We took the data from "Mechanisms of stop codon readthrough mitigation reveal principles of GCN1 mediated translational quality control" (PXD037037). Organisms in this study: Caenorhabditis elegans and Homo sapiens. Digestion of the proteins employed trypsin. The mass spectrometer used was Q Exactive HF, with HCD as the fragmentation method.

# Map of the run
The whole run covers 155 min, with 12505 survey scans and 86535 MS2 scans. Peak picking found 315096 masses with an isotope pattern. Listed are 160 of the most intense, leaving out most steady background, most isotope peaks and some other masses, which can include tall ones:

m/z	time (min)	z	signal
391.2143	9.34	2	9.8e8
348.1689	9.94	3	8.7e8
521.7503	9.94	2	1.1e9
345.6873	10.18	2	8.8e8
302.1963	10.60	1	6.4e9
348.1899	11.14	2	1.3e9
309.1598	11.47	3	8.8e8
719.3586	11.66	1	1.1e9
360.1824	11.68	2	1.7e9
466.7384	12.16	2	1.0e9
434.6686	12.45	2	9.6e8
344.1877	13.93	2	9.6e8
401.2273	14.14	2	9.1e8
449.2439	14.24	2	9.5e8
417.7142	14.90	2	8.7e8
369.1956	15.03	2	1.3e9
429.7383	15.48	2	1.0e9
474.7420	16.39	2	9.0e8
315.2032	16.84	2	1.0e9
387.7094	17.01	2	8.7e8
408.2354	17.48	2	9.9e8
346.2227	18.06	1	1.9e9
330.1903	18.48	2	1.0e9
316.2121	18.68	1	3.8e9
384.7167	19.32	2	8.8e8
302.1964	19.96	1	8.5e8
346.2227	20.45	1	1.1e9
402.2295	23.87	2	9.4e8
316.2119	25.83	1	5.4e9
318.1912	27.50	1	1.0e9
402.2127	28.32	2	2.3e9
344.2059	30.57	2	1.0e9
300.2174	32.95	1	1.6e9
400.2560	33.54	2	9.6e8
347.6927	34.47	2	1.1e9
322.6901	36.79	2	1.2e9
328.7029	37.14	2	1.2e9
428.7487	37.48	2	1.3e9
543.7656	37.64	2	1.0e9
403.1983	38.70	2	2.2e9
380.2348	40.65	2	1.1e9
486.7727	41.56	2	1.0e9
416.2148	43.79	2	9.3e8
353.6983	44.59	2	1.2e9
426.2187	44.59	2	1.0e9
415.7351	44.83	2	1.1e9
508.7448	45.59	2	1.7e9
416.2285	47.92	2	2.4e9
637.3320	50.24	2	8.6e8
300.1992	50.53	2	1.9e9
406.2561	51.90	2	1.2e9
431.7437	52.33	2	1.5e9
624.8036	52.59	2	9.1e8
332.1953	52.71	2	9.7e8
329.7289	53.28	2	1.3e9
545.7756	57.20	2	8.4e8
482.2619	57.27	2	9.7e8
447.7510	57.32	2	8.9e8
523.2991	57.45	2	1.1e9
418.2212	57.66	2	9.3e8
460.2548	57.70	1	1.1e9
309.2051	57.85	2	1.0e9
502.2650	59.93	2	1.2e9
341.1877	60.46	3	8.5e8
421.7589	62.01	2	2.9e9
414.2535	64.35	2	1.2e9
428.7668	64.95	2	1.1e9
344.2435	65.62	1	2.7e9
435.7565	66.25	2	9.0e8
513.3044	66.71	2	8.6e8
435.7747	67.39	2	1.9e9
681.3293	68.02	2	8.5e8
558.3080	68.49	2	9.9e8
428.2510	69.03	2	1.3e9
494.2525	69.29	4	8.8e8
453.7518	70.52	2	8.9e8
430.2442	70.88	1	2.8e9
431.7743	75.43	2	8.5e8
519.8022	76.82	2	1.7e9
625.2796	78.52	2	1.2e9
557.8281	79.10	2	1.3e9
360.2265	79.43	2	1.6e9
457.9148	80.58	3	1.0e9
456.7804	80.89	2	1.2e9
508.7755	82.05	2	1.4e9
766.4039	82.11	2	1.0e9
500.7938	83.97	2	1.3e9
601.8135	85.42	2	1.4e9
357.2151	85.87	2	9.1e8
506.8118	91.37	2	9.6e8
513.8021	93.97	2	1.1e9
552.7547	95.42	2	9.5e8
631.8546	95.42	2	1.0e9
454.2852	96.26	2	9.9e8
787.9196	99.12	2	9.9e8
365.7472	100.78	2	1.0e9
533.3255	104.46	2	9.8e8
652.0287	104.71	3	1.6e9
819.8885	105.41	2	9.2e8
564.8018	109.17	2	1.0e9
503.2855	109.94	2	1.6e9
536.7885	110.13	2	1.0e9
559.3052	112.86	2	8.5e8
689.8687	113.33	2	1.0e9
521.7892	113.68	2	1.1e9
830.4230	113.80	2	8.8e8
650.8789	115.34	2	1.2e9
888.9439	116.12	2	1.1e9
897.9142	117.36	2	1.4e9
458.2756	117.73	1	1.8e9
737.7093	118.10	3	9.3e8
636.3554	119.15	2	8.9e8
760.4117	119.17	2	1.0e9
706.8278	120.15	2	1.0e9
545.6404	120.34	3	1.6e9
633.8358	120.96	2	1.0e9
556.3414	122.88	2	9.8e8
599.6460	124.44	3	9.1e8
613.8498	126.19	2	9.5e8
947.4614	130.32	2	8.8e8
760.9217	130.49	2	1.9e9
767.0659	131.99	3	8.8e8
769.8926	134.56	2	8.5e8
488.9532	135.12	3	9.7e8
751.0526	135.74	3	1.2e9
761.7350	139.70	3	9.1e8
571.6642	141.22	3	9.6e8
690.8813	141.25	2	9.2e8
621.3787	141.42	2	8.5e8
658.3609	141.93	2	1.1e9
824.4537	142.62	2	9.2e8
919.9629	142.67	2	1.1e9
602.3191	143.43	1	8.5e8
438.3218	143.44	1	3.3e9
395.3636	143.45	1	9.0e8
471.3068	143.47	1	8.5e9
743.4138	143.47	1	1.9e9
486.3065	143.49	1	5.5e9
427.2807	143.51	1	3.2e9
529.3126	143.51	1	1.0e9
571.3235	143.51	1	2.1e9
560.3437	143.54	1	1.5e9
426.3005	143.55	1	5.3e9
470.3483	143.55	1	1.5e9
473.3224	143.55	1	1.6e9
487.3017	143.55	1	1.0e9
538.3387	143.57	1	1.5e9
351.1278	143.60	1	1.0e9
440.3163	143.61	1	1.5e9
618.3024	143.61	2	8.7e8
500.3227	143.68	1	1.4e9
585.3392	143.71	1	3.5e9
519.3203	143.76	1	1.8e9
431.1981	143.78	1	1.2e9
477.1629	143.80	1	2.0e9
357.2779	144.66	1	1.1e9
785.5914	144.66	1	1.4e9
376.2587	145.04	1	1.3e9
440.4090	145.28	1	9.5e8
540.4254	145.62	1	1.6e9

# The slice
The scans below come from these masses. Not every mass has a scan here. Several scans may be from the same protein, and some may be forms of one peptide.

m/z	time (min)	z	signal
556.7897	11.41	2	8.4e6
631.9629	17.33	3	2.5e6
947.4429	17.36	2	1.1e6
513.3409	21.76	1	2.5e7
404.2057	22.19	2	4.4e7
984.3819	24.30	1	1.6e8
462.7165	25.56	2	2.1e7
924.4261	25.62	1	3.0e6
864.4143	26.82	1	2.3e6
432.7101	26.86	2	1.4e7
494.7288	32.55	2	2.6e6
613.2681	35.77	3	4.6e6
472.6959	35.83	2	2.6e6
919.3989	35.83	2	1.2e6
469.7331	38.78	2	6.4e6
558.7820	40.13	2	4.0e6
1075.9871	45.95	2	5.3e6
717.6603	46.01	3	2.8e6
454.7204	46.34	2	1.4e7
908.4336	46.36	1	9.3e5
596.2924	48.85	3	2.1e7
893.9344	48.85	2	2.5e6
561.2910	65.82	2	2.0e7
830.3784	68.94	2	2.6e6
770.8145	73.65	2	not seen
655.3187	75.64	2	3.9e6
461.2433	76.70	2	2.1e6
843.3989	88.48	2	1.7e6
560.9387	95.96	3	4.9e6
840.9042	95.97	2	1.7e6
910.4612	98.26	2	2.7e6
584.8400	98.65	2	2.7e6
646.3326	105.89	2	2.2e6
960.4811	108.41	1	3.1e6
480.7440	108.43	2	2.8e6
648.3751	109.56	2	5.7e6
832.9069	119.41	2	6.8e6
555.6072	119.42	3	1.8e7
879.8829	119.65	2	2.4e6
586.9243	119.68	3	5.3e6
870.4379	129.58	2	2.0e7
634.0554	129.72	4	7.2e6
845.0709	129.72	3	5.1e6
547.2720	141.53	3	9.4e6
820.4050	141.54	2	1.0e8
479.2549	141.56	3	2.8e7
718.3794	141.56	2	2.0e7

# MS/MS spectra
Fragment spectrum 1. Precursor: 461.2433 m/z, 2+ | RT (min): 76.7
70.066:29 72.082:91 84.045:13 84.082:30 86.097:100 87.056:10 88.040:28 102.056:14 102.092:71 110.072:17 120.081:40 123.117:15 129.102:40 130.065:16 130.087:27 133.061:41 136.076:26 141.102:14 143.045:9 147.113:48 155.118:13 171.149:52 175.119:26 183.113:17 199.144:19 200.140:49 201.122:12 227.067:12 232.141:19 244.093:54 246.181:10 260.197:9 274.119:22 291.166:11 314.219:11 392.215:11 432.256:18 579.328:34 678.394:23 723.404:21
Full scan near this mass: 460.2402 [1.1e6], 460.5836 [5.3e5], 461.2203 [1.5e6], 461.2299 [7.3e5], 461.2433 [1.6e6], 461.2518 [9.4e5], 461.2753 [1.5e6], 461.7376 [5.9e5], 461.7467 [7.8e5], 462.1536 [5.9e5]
Peak assignments:
86.097: immonium L/I
72.082: immonium V
244.093: b2
120.081: immonium F
579.328: y5
88.040: a1
175.119: y1
678.394: y6
232.141: y2
432.256: y4
84.045: immonium Q-NH3
227.067: b2-NH3
Best match: DQVFSIGR
Reliability: secure, 99%

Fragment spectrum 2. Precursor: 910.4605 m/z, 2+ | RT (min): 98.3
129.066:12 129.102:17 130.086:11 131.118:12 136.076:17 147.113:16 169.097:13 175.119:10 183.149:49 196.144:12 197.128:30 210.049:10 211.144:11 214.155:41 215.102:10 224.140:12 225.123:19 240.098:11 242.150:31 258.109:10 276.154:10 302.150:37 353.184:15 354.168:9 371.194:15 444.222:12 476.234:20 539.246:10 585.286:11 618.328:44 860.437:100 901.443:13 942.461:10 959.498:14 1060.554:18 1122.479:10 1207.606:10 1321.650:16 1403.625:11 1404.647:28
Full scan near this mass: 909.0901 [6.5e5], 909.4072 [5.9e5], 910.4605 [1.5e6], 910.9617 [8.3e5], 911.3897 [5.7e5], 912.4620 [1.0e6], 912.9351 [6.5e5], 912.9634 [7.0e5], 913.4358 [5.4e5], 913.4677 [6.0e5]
Peak assignments:
860.437: y8
214.155: a2
242.150: b2
197.128: VP internal
476.234: y4
225.123: b2-NH3
1060.554: y10
129.102: y1-H2O
1321.650: y13
147.113: y1
371.194: b3
353.184: b3-H2O
959.498: y9
901.443: parent-H2O^2+
224.140: b2-H2O
240.098: EQ-H2O internal
130.086: y1-NH3
585.286: PSTVAE internal
276.154: y2
258.109: EQ internal
1207.606: y11
942.461: b9-H2O
539.246: b5-NH3
354.168: b3-NH3
Best match: QIEQGGFTVPSTVAEEK
Reliability: secure, 99%

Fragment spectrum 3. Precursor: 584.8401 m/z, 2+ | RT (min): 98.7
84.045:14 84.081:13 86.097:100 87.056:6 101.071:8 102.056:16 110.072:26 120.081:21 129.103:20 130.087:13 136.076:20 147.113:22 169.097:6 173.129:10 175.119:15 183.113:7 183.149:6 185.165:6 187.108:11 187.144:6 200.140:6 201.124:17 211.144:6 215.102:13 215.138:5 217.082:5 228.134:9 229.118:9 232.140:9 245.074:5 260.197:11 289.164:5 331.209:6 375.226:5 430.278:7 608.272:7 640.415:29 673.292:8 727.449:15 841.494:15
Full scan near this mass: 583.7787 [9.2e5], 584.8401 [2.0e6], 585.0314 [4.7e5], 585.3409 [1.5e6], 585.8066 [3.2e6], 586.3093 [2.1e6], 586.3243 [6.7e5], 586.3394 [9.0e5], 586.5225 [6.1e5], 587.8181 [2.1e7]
Peak assignments:
86.097: immonium L/I
640.415: y6
201.124: DL-CO internal
727.449: y7
175.119: y1
841.494: y8
215.102: b2
187.108: a2
228.134: LN internal
229.118: DL internal
232.140: y2
430.278: y4
331.209: y3
183.149: PI-CO internal
87.056: immonium N
200.140: LN-CO internal
211.144: PI internal
Best match: VDLNSPIVVGR
Reliability: secure, 99%

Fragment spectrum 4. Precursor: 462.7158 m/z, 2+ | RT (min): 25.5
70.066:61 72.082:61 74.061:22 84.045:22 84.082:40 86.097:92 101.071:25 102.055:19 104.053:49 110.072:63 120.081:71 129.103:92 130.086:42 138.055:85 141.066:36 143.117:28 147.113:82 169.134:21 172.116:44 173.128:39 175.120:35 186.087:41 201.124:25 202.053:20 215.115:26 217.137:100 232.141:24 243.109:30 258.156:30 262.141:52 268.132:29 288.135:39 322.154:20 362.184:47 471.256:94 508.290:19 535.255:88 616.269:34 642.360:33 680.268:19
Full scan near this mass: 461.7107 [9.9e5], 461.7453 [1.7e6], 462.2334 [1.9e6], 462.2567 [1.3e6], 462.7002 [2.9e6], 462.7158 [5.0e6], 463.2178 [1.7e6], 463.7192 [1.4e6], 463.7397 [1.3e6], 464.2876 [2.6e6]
Peak assignments:
471.256: y5-CH4SO
129.103: y1-H2O
535.255: y5
147.113: y1
120.081: immonium F
70.066: immonium P
104.053: immonium M
130.086: y1-NH3
186.087: b3
84.082: immonium K-NH3
243.109: b4
268.132: y5^2+
215.115: a4
Best match: GGAGFPSGM(+15.99)K
Reliability: probable, 90%

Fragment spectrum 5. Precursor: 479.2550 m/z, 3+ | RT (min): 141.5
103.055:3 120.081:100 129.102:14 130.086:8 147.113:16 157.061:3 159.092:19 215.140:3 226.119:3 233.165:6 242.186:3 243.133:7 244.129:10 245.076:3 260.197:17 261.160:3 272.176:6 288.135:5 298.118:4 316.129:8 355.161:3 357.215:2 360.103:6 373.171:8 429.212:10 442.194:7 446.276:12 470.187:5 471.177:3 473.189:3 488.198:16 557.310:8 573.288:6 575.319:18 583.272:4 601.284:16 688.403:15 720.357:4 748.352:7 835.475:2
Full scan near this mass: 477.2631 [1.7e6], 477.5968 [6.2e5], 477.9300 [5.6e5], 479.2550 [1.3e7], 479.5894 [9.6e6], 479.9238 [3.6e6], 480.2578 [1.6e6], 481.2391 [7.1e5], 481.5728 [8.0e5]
Peak assignments:
120.081: immonium F
159.092: immonium W
575.319: y4
260.197: y2
601.284: b5
488.198: b4
147.113: y1
688.403: y5
129.102: y1-H2O
446.276: y3
244.129: b2
429.212: IEW internal
316.129: EW internal
373.171: b3
557.310: y4-H2O
130.086: y1-NH3
243.133: IE internal
748.352: b6
233.165: LF-CO internal
573.288: a5
360.103: DED internal
470.187: b4-H2O
288.135: EW-CO internal
298.118: EW-H2O internal
583.272: b5-H2O
720.357: a6
226.119: b2-H2O
215.140: IE-CO internal
261.160: LF internal
245.076: DE internal
355.161: b3-H2O
471.177: b4-NH3
473.189: DEDL internal
242.186: y2-H2O
835.475: y6
Best match: KDEDLFIEWLK
Reliability: secure, 99%

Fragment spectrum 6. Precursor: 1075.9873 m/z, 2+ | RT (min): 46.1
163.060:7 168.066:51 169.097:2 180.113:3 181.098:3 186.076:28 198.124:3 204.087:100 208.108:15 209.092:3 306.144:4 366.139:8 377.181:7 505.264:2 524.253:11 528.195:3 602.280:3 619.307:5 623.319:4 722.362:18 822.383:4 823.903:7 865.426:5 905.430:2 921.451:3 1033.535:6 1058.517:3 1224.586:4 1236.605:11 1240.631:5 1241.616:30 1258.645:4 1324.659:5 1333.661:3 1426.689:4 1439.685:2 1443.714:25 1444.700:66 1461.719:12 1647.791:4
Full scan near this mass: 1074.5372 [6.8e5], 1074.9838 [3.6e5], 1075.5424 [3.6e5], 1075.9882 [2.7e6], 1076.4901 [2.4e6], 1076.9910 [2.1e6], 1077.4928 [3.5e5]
Peak assignments:
204.087: ox HexNAc
168.066: ox HexNAc-2H2O
186.076: ox HexNAc-H2O
208.108: b2-H2O
1461.719: Y1
524.253: b5-NH3
366.139: ox HexHexNAc
377.181: b4-NH3
1033.535: y9
865.426: y7
619.307: y5
623.319: b6-NH3
306.144: b3-NH3
1258.645: Y0
198.124: a2
209.092: b2-NH3
528.195: ox Hex2HexNAc
602.280: y5-NH3
169.097: PA internal
505.264: y4
Best match: QPPAFVN(+892.32)QTEK
Reliability: probable, 90%

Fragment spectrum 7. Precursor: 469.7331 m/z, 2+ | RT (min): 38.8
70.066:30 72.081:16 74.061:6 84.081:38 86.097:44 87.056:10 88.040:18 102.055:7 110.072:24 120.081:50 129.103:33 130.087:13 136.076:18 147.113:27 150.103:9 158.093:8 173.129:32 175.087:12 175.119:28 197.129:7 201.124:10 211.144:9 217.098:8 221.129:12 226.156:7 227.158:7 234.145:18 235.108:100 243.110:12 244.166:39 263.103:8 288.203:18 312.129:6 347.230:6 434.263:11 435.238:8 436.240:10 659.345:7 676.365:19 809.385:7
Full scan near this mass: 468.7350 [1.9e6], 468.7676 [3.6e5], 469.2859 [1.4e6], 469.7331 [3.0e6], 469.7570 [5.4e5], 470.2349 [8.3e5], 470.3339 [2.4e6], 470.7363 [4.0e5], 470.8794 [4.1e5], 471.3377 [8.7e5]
Peak assignments:
235.108: a2
120.081: immonium F
86.097: immonium L/I
84.081: immonium K-NH3
129.103: y1-H2O
173.129: SL-CO internal
147.113: y1
676.365: y6
88.040: a1
234.145: y2
130.087: y1-NH3
243.110: NQ internal
434.263: y4
87.056: immonium N
201.124: SL internal
263.103: b2
347.230: y3
Best match: DFNQSLSK
Reliability: secure, 99%

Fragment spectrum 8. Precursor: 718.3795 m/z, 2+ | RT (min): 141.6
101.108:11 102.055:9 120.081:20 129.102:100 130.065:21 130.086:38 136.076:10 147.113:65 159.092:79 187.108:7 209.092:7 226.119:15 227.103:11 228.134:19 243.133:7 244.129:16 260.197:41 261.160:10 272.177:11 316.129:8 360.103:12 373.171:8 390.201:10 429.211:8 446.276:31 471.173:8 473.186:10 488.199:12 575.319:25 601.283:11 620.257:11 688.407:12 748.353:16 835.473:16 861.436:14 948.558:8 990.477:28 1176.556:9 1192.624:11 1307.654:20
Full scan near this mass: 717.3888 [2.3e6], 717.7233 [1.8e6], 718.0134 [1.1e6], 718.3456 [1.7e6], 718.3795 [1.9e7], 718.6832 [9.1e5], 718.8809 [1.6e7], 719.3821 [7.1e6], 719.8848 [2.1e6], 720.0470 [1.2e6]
Same neutral mass as scan 5, at another charge and at about the same time. Shared peaks include that scan's b5, b6, y1, y2, y3, y4, y5 and y6.
Peak assignments:
129.102: y1-H2O
159.092: immonium W
147.113: y1
260.197: y2
130.086: y1-NH3
446.276: y3
990.477: b8
575.319: y4
120.081: immonium F
1307.654: y10
244.129: b2
748.353: b6
835.473: y6
226.119: b2-H2O
861.436: b7
688.407: y5
360.103: DED internal
488.199: b4
1192.624: y9
101.108: a1
227.103: b2-NH3
601.283: b5
473.186: DEDL internal
390.201: FIE internal
261.160: LF internal
1176.556: b9
102.055: immonium E
948.558: y7
316.129: EW internal
471.173: b4-NH3
373.171: b3
429.211: IEW internal
243.133: IE internal
Best match: KDEDLFIEWLK
Reliability: secure, 99%

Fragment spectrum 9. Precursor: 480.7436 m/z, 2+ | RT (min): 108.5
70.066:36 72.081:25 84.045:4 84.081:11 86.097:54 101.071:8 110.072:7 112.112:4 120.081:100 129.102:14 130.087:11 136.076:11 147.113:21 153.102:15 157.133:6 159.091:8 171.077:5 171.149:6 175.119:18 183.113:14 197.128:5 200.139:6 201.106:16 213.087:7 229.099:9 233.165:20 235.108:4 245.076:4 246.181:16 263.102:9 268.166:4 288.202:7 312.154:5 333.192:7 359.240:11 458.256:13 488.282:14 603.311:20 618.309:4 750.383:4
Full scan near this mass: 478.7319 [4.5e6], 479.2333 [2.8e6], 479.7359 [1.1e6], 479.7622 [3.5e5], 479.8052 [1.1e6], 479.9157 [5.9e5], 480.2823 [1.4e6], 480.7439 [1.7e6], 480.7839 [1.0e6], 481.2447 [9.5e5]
Peak assignments:
120.081: immonium F
86.097: immonium L/I
72.081: immonium V
603.311: y5
175.119: y1
488.282: y4
183.113: a2
359.240: y3
263.102: FD internal
101.071: immonium Q
288.202: y2
235.108: FD-CO internal
84.045: a1
245.076: DE internal
750.383: y6
Best match: (-17.03)-QVFDEAIR
Reliability: secure, 99%

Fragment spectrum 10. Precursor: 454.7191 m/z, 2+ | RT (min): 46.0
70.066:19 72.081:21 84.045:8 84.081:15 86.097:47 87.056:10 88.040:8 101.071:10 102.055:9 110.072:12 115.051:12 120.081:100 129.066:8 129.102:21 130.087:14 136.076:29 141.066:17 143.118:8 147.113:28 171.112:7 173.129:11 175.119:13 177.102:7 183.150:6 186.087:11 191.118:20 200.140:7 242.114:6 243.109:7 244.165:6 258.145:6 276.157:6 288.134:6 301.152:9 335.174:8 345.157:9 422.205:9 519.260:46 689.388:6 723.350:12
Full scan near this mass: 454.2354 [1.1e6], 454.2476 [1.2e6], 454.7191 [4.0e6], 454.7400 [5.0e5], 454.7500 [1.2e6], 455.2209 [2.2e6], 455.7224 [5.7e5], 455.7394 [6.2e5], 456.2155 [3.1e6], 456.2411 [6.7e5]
Against scan 4, this peptide measures about 15.99 Da lighter. Recurring here: that scan's b3, b4 and y1. Moved by the same mass: that scan's y5 to 519.260.
Peak assignments:
120.081: immonium F
519.260: y5
147.113: y1
129.102: y1-H2O
70.066: immonium P
84.081: immonium K-NH3
130.087: y1-NH3
723.350: y7
115.051: b2
186.087: b3
101.071: GA-CO internal
87.056: a2
422.205: y4
335.174: y3
129.066: GA internal
243.109: b4
242.114: PSG internal
Best match: GGAGFPSGMK
Reliability: secure, 99%

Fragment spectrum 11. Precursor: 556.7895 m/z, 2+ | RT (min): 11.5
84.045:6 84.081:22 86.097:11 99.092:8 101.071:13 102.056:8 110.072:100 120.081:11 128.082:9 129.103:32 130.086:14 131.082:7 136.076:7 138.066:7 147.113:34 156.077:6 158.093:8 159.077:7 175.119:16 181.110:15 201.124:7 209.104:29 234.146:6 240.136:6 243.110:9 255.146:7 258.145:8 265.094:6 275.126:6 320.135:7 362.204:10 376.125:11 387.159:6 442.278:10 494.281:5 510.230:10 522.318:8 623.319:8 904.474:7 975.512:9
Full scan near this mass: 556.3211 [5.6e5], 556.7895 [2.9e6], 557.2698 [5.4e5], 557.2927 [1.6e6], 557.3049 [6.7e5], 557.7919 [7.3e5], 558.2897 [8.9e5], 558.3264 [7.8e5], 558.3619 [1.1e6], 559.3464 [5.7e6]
Peak assignments:
110.072: immonium H
147.113: y1
129.103: y1-H2O
209.104: b2
84.081: immonium K-NH3
181.110: a2
130.086: y1-NH3
101.071: immonium Q
86.097: immonium L/I
510.230: b5
362.204: y3
975.512: y9
102.056: immonium E
258.145: y2-NH3
623.319: b6
904.474: y8
320.135: b3-H2O
84.045: immonium E-H2O
Best match: HAETALQSQK
Reliability: secure, 99%

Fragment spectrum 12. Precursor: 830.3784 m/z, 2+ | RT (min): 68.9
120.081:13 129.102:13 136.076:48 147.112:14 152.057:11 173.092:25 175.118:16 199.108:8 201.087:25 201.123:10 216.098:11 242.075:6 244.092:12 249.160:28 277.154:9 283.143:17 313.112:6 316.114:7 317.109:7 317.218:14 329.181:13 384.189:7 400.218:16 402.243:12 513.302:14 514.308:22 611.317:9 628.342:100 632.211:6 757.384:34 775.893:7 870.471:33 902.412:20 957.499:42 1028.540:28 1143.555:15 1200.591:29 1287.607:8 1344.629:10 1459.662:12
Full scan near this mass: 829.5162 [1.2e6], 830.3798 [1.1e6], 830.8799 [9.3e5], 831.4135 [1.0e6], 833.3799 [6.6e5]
Peak assignments:
628.342: y5
957.499: y8
757.384: y6
870.471: y7
1200.591: y11
1028.540: y9
201.087: b2
173.092: a2
175.118: y1
1143.555: y10
244.092: EN internal
402.243: y3
1459.662: y14
216.098: EN-CO internal
201.123: SL internal
1344.629: y13
611.317: y5-NH3
1287.607: y12
316.114: b3
317.109: N(+0.98)GSG internal
632.211: b7
Best match: AEN(+0.98)GSGDASLEPENLR
Reliability: secure, 99%

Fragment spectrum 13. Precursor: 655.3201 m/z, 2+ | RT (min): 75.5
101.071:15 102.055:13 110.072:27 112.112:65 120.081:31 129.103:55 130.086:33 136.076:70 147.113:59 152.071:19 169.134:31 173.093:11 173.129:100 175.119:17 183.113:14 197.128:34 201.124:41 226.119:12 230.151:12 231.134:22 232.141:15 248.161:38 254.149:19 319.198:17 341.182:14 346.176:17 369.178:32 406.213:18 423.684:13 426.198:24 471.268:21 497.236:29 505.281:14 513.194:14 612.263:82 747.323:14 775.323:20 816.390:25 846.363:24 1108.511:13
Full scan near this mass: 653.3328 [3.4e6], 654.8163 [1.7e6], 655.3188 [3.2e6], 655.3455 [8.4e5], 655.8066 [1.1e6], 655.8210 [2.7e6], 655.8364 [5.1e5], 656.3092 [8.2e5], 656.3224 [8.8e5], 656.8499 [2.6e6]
Peak assignments:
173.129: a2
147.113: y1
129.103: y1-H2O
201.124: b2
130.086: y1-NH3
406.213: y4
341.182: b4-H2O
505.281: y5
183.113: b2-H2O
1108.511: y11
230.151: a3
Best match: SIGTC(+57.02)DAVVGMAK selected as M+1
Reliability: probable, 85%

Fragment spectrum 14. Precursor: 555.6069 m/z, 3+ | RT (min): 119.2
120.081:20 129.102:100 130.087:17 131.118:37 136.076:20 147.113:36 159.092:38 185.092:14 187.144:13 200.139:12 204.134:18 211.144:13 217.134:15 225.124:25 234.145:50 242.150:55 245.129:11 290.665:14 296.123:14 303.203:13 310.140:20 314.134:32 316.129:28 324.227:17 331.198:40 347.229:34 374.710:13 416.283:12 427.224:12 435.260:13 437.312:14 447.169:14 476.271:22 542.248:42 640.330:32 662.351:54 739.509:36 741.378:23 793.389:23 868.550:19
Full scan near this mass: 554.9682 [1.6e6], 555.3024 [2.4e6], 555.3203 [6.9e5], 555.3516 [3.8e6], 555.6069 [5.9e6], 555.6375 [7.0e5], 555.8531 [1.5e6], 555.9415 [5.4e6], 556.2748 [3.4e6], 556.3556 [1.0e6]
Peak assignments:
129.102: y1-H2O
662.351: y5
234.145: y2
542.248: PSEID internal
159.092: immonium W
147.113: y1
347.229: y3
314.134: PSE internal
741.378: b7
793.389: y6
476.271: y4
130.087: y1-NH3
296.123: PSE-H2O internal
447.169: MWE internal
200.139: b2
Best match: AKPSEIDMMWELSK
Reliability: secure, 99%

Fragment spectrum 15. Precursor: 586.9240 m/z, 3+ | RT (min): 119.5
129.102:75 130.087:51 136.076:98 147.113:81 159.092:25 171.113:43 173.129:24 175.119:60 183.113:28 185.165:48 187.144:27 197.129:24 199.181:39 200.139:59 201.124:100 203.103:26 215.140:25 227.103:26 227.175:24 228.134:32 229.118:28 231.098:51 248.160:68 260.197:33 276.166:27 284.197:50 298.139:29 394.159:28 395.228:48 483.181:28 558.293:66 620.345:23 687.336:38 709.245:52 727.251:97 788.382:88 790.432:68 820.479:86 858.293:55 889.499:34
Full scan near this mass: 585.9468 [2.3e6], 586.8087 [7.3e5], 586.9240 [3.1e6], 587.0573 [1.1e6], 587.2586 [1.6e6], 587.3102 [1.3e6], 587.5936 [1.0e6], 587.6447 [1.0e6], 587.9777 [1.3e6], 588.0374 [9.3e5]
Peak assignments:
136.076: immonium Y
727.251: b6
788.382: y6
147.113: y1
129.102: y1-H2O
248.160: y2
558.293: y4
858.293: b7
709.245: b6-H2O
231.098: TE internal
130.087: y1-NH3
395.228: y3
687.336: y5
483.181: b4
394.159: TEY internal
187.144: LT-CO internal
203.103: TE-CO internal
215.140: LT internal
197.129: LT-H2O internal
Best match: EDHTEDMLTEYFTK
Reliability: secure, 99%

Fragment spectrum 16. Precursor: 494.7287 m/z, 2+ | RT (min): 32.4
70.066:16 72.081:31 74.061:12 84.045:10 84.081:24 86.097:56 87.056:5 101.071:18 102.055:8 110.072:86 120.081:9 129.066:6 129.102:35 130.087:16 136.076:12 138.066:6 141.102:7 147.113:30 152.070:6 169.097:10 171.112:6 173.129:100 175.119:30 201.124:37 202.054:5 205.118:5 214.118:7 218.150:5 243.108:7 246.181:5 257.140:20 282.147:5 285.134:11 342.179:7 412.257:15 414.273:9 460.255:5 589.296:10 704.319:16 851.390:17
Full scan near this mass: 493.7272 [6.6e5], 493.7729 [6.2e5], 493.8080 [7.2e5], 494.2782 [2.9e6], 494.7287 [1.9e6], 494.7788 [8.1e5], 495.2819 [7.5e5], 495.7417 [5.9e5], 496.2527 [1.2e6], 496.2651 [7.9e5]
Peak assignments:
110.072: immonium H
86.097: immonium L/I
175.119: y1
257.140: a2
851.390: y7
704.319: y6
285.134: b2
589.296: y5
84.045: immonium E-H2O
120.081: immonium F
102.055: immonium E
460.255: y4
Best match: HFDELGDR
Reliability: secure, 99%

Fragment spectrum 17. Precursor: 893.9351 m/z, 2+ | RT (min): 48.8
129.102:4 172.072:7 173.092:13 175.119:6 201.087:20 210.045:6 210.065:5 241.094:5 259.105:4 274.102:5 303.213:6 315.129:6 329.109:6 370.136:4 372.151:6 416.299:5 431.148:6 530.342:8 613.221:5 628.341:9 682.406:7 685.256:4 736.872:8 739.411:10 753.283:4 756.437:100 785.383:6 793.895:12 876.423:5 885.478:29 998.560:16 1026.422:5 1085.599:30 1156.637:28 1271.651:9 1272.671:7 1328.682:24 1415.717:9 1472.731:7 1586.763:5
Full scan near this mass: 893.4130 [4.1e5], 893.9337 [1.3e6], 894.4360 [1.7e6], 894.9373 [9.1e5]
Peak assignments:
756.437: y6
1085.599: y9
885.478: y7
1156.637: y10
1328.682: y12
201.087: b2
998.560: y8
173.092: a2
793.895: y15^2+
739.411: y6-NH3
1271.651: y11
1415.717: y13
736.872: y14^2+
530.342: y4
172.072: NG internal
1472.731: y14
785.383: y15-NH3^2+
315.129: b3
303.213: y2
372.151: b4
613.221: b7-H2O
274.102: DAS internal
416.299: y3
1586.763: y15
241.094: NGS-H2O internal
129.102: y1-H2O
259.105: NGS internal
Best match: AENGSGDASLEPENLRK
Reliability: secure, 99%

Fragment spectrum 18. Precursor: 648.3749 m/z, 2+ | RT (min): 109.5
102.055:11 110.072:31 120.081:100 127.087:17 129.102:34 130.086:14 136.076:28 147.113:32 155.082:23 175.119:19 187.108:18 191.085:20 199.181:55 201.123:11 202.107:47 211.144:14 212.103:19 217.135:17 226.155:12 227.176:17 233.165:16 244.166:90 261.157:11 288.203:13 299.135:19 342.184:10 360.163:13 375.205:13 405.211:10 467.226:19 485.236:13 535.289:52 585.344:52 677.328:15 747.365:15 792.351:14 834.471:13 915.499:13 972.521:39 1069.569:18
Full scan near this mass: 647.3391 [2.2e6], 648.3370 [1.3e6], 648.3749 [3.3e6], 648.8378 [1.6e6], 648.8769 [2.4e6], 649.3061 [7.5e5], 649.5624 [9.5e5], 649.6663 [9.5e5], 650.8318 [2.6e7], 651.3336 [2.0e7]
Peak assignments:
244.166: y2
199.181: a2
535.289: y11^2+
585.344: y5
972.521: y10
129.102: y1-H2O
147.113: y1
212.103: PGG internal
299.135: PGGS internal
1069.569: y11
227.176: b2
130.086: y1-NH3
485.236: PGGSSV internal
375.205: y3
915.499: y9
226.155: y2-H2O
342.184: PLM internal
Best match: IIPGGSSVPLMPK
Reliability: secure, 99%

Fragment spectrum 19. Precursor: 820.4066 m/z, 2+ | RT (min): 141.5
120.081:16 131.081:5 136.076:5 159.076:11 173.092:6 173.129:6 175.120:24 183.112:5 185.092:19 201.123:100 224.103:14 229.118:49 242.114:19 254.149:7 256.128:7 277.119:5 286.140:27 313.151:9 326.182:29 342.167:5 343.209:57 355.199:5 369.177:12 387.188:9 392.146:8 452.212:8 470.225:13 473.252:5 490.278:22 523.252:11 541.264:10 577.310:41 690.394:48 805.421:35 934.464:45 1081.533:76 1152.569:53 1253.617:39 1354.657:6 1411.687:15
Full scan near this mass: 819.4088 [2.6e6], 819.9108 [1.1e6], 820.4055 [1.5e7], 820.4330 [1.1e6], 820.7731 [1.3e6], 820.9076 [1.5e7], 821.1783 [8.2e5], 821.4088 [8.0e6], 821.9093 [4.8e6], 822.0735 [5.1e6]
Peak assignments:
201.123: a2
1081.533: y9
343.209: y3
1152.569: y10
229.118: b2
690.394: y6
934.464: y8
577.310: y5
1253.617: y11
805.421: y7
326.182: y3-NH3
286.140: b3
175.120: y1
490.278: y4
120.081: immonium F
1411.687: y13
470.225: b5-H2O
369.177: b4-H2O
159.076: GT internal
387.188: b4
392.146: FED internal
173.092: TA internal
1354.657: y12
473.252: y4-NH3
131.081: GT-CO internal
277.119: FE internal
Best match: DLGTTAFEDISFPAR
Reliability: secure, 99%

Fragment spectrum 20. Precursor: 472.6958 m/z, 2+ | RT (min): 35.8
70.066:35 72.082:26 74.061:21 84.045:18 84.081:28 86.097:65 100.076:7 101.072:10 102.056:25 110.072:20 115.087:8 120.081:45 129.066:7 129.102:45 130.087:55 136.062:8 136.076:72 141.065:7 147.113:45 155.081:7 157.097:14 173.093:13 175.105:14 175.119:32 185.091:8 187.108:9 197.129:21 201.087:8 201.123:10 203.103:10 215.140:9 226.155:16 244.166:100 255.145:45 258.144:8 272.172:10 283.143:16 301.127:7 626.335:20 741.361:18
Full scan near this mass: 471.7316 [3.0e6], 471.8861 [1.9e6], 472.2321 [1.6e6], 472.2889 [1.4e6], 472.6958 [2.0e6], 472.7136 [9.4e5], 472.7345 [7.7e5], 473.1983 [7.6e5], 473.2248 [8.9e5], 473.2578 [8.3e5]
Peak assignments: no ion series assigned
Best match: no peptide assigned

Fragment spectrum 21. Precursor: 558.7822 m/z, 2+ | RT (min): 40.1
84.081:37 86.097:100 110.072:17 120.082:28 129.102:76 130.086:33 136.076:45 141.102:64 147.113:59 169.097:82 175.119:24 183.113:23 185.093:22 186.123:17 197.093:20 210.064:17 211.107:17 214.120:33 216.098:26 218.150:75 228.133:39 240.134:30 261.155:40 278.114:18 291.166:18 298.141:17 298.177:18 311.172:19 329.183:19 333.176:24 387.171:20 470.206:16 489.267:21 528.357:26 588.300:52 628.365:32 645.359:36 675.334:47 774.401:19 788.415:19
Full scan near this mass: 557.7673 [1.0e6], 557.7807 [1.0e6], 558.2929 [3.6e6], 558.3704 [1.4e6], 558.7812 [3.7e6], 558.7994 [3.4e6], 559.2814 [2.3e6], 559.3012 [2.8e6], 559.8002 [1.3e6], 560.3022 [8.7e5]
Peak assignments:
86.097: immonium L/I
129.102: y1-H2O
147.113: y1
261.155: y2
84.081: immonium K-NH3
645.359: y6
130.086: y1-NH3
214.120: b2
489.267: y4
197.093: b2-NH3
774.401: y7
186.123: a2
Best match: VNEEGVDINK
Reliability: secure, 99%

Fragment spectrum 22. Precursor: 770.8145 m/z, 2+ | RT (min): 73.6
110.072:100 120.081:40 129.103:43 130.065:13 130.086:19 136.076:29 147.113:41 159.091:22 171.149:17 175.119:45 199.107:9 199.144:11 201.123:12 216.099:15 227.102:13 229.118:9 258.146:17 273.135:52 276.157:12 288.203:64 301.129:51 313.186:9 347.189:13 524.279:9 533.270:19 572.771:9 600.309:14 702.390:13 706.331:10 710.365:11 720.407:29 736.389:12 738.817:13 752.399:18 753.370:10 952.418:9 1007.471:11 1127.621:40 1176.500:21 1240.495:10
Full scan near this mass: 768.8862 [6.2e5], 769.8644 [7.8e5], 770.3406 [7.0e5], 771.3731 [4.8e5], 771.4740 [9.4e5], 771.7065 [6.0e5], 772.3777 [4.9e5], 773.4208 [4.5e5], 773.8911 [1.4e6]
Peak assignments:
110.072: immonium H
273.135: a2
301.129: b2
129.103: y1-H2O
147.113: y1
136.076: immonium Y
159.091: immonium W
1176.500: y10-CH4SO
130.086: y1-NH3
533.270: y4
258.146: y2-H2O
738.817: parent-CH4SO^2+
347.189: y3
276.157: y2
1240.495: y10
Best match: HYGWSM(+15.99)DDWAEK
Reliability: probable, 90%

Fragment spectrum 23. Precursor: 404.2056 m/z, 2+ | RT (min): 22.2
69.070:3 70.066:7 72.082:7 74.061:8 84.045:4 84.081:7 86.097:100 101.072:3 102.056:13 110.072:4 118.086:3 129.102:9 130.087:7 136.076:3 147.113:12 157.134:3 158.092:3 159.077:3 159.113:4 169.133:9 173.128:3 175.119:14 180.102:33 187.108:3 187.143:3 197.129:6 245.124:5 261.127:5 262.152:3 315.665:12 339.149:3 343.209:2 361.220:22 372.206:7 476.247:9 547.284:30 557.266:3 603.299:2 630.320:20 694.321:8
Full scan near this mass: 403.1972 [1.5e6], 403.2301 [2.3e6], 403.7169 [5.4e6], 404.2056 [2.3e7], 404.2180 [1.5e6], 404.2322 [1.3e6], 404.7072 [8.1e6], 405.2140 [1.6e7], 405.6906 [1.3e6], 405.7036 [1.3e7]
Peak assignments: no ion series assigned
Best match: unidentified

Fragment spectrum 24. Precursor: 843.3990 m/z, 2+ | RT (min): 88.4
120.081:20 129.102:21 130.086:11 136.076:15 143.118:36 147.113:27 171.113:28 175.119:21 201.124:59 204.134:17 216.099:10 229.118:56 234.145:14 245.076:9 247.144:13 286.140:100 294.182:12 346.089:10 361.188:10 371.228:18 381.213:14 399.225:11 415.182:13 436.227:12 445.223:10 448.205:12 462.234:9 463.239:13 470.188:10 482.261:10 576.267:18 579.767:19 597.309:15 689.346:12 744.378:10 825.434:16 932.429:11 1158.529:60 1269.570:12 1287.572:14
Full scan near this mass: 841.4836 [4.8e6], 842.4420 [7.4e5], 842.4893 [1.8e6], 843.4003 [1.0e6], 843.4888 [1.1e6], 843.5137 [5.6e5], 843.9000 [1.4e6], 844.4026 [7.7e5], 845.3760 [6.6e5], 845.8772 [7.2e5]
Peak assignments:
286.140: b3
1158.529: y10
201.124: a2
229.118: b2
143.118: IG-CO internal
171.113: IG internal
147.113: y1
129.102: y1-H2O
579.767: y10^2+
576.267: y5
371.228: a4
204.134: y2
381.213: b4-H2O
1287.572: y11
1269.570: y11-H2O
689.346: y6
448.205: y4
399.225: b4
932.429: y8
130.086: y1-NH3
470.188: PEEN internal
245.076: DE internal
Best match: DIGIEPEENIQDEGK
Reliability: secure, 99%

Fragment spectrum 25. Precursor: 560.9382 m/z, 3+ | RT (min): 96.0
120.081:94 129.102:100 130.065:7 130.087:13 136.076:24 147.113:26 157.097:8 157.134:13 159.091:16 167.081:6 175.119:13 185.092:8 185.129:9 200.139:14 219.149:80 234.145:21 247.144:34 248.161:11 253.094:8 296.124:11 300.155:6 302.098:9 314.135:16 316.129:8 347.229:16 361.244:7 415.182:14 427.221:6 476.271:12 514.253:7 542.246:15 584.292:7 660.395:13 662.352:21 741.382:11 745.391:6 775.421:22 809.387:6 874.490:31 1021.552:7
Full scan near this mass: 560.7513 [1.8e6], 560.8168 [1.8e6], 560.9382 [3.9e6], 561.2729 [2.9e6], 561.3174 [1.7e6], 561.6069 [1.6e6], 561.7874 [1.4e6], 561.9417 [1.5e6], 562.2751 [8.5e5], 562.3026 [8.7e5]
Relative to scan 14, the neutral mass is about 15.99 Da heavier. Shared peaks include scan 14's b2, b7, y1, y2, y3, y4 and y5. Shifted by that mass: scan 14's y6 to 809.387.
Peak assignments:
129.102: y1-H2O
147.113: y1
234.145: y2
662.352: y5
159.091: immonium W
314.135: PSE internal
347.229: y3
542.246: PSEID internal
200.139: b2
130.087: y1-NH3
476.271: y4
741.382: b7
296.124: PSE-H2O internal
809.387: y6
745.391: y6-CH4SO
427.221: PSEI internal
Best match: AKPSEIDMM(+15.99)WELSK
Reliability: probable, 90%
Lower-ranked matches: AKPSEIDM(+15.99)MWELSK (outside chance, 5%)
The doubt is over which residue is modified.

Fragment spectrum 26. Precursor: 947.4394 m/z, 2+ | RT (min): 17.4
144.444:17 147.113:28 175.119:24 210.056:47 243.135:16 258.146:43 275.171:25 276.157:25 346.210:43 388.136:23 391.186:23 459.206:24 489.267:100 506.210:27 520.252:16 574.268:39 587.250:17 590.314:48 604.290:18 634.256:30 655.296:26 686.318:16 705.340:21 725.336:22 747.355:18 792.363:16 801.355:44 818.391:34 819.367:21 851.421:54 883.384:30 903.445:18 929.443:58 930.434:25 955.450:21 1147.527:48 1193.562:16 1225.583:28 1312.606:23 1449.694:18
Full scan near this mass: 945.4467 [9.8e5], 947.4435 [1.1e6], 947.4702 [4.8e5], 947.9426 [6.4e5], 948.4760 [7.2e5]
Peak assignments:
1147.527: b12
801.355: y7-NH3
258.146: y2-H2O
574.268: b12^2+
818.391: y7
1225.583: y11
147.113: y1
506.210: y4
276.157: y2
391.186: y3
1312.606: y12
725.336: y13^2+
955.450: y8
747.355: y6
1449.694: y13
604.290: y11-H2O^2+
686.318: b14-NH3^2+
Best match: AGNTTHSGNVHAIQDDEK
Reliability: secure, 99%

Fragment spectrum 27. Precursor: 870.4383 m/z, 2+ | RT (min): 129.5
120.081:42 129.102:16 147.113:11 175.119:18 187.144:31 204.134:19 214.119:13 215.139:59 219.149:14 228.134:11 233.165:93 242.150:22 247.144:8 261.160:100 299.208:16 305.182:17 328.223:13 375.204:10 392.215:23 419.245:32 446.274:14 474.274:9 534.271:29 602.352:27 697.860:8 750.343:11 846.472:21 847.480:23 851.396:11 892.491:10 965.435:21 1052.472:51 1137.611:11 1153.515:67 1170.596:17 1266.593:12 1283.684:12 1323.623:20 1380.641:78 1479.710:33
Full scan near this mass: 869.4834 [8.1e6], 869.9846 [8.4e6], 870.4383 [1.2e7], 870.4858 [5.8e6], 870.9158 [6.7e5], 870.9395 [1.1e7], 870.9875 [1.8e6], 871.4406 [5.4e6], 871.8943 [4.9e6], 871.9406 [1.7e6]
Peak assignments:
261.160: b2
233.165: a2
1380.641: y13
1153.515: y10
1052.472: y9
120.081: immonium F
1479.710: y14
419.245: y3
534.271: y4
965.435: y8
1323.623: y12
175.119: y1
219.149: FV-CO internal
446.274: a5
214.119: VGG internal
1266.593: y11
228.134: GGL internal
851.396: y7
750.343: y6
474.274: b5
247.144: FV internal
Best match: IFVGGLTSNTTDDLMR
Reliability: secure, 99%
Looks chimeric with: TLIQLGHEPFPLSTGK, charge 2, m/z 869.48; its peaks: y1 147.113, y2 204.134, b2 215.139, y3 305.182, b3 328.223, y4 392.215, y6 602.352, y8 846.472, b8 892.491

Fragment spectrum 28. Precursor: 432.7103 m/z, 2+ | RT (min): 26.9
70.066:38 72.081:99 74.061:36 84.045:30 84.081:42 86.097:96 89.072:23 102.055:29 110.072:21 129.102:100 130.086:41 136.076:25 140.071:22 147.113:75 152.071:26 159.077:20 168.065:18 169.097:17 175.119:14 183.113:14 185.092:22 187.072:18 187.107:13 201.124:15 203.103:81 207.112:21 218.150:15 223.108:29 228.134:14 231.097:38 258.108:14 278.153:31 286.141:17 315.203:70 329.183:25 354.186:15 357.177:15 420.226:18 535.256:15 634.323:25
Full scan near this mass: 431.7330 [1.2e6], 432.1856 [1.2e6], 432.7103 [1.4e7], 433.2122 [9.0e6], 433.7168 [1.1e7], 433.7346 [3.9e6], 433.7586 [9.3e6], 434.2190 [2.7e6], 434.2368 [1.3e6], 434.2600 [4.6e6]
Peak assignments:
129.102: y1-H2O
72.081: immonium V
203.103: a2
147.113: y1
84.081: immonium K-NH3
130.086: y1-NH3
231.097: b2
74.061: a1
278.153: y2
84.045: immonium E-H2O
102.055: immonium E
634.323: y6
420.226: y4
286.141: VDA internal
535.256: y5
357.177: VDAA internal
258.108: DAA internal
Best match: TEVDAAMK
Reliability: secure, 99%

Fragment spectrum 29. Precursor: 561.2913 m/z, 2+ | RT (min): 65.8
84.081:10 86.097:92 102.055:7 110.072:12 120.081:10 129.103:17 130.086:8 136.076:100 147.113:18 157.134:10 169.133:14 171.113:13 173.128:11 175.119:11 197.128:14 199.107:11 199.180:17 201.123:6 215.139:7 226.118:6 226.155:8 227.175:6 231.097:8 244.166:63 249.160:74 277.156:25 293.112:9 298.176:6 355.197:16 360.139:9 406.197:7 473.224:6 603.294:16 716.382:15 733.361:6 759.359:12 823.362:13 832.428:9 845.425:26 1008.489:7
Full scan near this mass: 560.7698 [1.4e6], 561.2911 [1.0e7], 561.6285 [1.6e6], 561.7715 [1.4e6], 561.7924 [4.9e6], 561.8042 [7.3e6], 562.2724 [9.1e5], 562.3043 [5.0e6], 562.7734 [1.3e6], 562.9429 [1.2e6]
Peak assignments:
136.076: immonium Y
86.097: immonium L/I
249.160: a2
244.166: y2
845.425: y7
277.156: b2
147.113: y1
129.103: y1-H2O
603.294: y5
355.197: y3-H2O
716.382: y6
197.128: IT-H2O internal
84.081: immonium K-NH3
293.112: YE internal
360.139: TEE internal
130.086: y1-NH3
226.155: y2-H2O
231.097: TE internal
215.139: IT internal
102.055: immonium E
1008.489: y8
406.197: b3
473.224: EITE internal
Best match: LYEITEEPK
Reliability: secure, 99%

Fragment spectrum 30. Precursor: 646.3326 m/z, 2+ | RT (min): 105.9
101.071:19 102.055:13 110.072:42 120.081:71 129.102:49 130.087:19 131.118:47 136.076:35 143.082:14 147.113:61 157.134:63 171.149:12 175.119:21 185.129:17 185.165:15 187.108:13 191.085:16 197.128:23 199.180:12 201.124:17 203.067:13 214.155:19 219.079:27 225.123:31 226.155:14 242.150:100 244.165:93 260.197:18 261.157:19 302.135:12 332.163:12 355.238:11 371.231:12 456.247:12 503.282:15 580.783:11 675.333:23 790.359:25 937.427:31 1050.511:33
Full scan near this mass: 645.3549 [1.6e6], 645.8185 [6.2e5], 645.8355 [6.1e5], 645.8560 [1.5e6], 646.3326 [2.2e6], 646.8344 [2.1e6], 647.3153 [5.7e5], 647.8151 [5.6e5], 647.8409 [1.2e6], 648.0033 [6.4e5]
Peak assignments:
242.150: b2
120.081: immonium F
147.113: y1
129.102: y1-H2O
1050.511: y9
937.427: y8
225.123: b2-NH3
790.359: y7
675.333: y6
214.155: a2
130.087: y1-NH3
101.071: immonium Q
260.197: y2
503.282: y4
371.231: y3-NH3
355.238: b3
580.783: y10-H2O^2+
Best match: IQLFDGDDQLK
Reliability: secure, 99%

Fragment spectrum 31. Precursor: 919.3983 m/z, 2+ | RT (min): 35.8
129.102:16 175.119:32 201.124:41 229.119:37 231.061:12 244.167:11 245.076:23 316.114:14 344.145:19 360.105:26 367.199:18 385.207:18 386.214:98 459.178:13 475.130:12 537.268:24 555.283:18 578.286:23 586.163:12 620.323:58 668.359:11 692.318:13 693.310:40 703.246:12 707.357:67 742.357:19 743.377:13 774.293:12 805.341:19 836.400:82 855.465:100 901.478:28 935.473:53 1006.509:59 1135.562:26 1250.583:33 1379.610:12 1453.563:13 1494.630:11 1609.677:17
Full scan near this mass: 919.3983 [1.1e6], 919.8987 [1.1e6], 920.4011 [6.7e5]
Peak assignments:
386.214: y3
836.400: y7
707.357: y6
1006.509: y9
620.323: y5
935.473: y8
201.124: a2
229.119: b2
1250.583: y11
175.119: y1
1135.562: y10
360.105: EDD internal
245.076: ED internal
344.145: b3
805.341: y14^2+
1609.677: y14
316.114: DEA internal
459.178: b4
703.246: b6
231.061: DD internal
1379.610: y12
475.130: DDED internal
1494.630: y13
Best match: VEDDEDEAVESPHPNR
Reliability: secure, 99%

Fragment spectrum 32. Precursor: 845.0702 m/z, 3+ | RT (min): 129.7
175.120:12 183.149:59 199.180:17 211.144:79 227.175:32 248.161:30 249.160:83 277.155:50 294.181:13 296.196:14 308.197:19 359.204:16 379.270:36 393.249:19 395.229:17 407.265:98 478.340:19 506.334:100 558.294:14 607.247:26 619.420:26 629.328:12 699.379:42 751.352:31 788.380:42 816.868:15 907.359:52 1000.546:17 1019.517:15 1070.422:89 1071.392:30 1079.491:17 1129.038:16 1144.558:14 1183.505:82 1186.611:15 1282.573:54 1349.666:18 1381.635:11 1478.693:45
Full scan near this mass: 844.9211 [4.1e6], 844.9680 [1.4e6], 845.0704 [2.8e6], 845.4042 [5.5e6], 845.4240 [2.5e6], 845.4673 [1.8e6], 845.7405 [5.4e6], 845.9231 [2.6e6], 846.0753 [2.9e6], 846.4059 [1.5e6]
Compared with scan 15, this peptide measures about 774.44 Da heavier. The peaks in common include that scan's y2, y3, y4 and y6.
Peak assignments:
249.160: a2
277.155: b2
788.380: y6
751.352: b13^2+
248.161: y2
395.229: y3
1079.491: y18^2+
816.868: b14^2+
1019.517: b9
558.294: y4
Best match: LYVSGVREDHTEDMLTEYFTK
Reliability: probable, 90%

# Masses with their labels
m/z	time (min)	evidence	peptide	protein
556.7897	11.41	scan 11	HAETALQSQK	Sulfatase domain-containing protein (O62436)
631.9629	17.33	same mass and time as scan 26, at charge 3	AGNTTHSGNVHAIQDDEK	pgm-3
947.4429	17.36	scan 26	AGNTTHSGNVHAIQDDEK	pgm-3
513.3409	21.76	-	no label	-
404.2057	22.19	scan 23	no label	-
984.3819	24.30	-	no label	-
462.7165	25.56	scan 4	GGAGFPSGM(+15.99)K	nuo-1
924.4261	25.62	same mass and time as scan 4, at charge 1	GGAGFPSGM(+15.99)K	nuo-1
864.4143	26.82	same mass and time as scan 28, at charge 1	TEVDAAMK	hrpa-1
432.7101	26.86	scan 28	TEVDAAMK	hrpa-1
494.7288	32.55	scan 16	HFDELGDR	tre-1
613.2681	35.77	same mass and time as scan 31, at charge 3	VEDDEDEAVESPHPNR	mct-4
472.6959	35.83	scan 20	no label	-
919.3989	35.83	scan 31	VEDDEDEAVESPHPNR	mct-4
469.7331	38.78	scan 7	DFNQSLSK	mct-4
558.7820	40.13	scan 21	VNEEGVDINK	emb-5
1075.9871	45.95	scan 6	QPPAFVN(+892.32)QTEK	clec-87
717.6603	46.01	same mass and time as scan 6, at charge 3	QPPAFVN(+892.32)QTEK	clec-87
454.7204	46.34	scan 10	GGAGFPSGMK	nuo-1
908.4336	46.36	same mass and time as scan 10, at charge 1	GGAGFPSGMK	nuo-1
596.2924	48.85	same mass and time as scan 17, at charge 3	AENGSGDASLEPENLRK	hrpa-1
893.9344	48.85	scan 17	AENGSGDASLEPENLRK	hrpa-1
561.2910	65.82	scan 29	LYEITEEPK	pgm-3
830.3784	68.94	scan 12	AEN(+0.98)GSGDASLEPENLR	hrpa-1
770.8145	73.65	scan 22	HYGWSM(+15.99)DDWAEK	pgm-3
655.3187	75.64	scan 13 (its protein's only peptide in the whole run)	SIGTC(+57.02)DAVVGMAK selected as M+1	hydroxyacylglutathione hydrolase (Q9XXJ1) (rests on one peptide)
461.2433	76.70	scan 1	DQVFSIGR	emb-5
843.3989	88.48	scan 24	DIGIEPEENIQDEGK	C33D9.13
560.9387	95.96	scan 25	AKPSEIDMM(+15.99)WELSK (site uncertain)	nuo-1
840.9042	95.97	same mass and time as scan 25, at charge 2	AKPSEIDMM(+15.99)WELSK (site uncertain)	nuo-1
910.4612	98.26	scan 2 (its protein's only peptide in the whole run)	QIEQGGFTVPSTVAEEK	hydroxyacylglutathione hydrolase (Q9XXJ1) (rests on one peptide)
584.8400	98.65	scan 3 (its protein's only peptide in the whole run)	VDLNSPIVVGR	best-8 (rests on one peptide)
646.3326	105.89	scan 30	IQLFDGDDQLK	tbcb-1
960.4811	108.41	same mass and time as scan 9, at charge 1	(-17.03)-QVFDEAIR	ced-10 (or a close relative)
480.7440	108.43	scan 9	(-17.03)-QVFDEAIR	ced-10 (or a close relative)
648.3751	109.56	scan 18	IIPGGSSVPLMPK	nuo-1
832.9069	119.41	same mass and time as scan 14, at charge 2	AKPSEIDMMWELSK	nuo-1
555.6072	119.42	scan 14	AKPSEIDMMWELSK	nuo-1
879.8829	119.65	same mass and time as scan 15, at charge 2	EDHTEDMLTEYFTK	hrpa-1
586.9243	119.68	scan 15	EDHTEDMLTEYFTK	hrpa-1
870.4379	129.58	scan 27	IFVGGLTSNTTDDLMR	hrpa-1
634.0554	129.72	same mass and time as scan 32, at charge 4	LYVSGVREDHTEDMLTEYFTK	hrpa-1
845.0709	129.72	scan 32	LYVSGVREDHTEDMLTEYFTK	hrpa-1
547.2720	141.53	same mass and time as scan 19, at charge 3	DLGTTAFEDISFPAR	clec-87
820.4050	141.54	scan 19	DLGTTAFEDISFPAR	clec-87
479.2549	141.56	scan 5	KDEDLFIEWLK	baf-1
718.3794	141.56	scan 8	KDEDLFIEWLK	baf-1

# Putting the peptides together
- Scans 1 and 21: 2 peptides of Suppressor of Ty 6 homolog (emb-5, P34703). These scans cover residues 935-944 and 1357-1364 of its 1521 residues.
- Scans 2 and 13: 2 peptides of hydroxyacylglutathione hydrolase (CELE_Y17G7B.3, Q9XXJ1). These scans cover residues 207-223 and 240-252 of its 260 residues.
- Scans 4, 10, 14, 18 and 25: 3 peptides of NADH dehydrogenase [ubiquinone] flavoprotein 1, mitochondrial (nuo-1, Q17880). These scans cover residues 100-109, 328-340 and 415-428 of its 479 residues.
- Scans 6 and 19: 2 peptides of C-type lectin domain-containing protein 87 (clec-87, Q9XVS3). These scans cover residues 60-85 of its 233 residues.
- Scans 7 and 31: 2 peptides of Major facilitator superfamily (MFS) profile domain-containing protein (mct-4, H2L0E5). These scans cover residues 222-237 and 324-331 of its 677 residues.
- Scans 12, 15, 17, 27, 28 and 32: 6 peptides of Heterogeneous nuclear ribonucleoprotein A1 (hrpa-1, Q22037). These scans cover residues 8-40, 75-82 and 116-136 of its 346 residues.
- Scans 22, 26 and 29: 3 peptides of Phosphoacetylglucosamine mutase (pgm-3, Q19680). These scans cover residues 12-29, 202-210 and 447-458 of its 550 residues.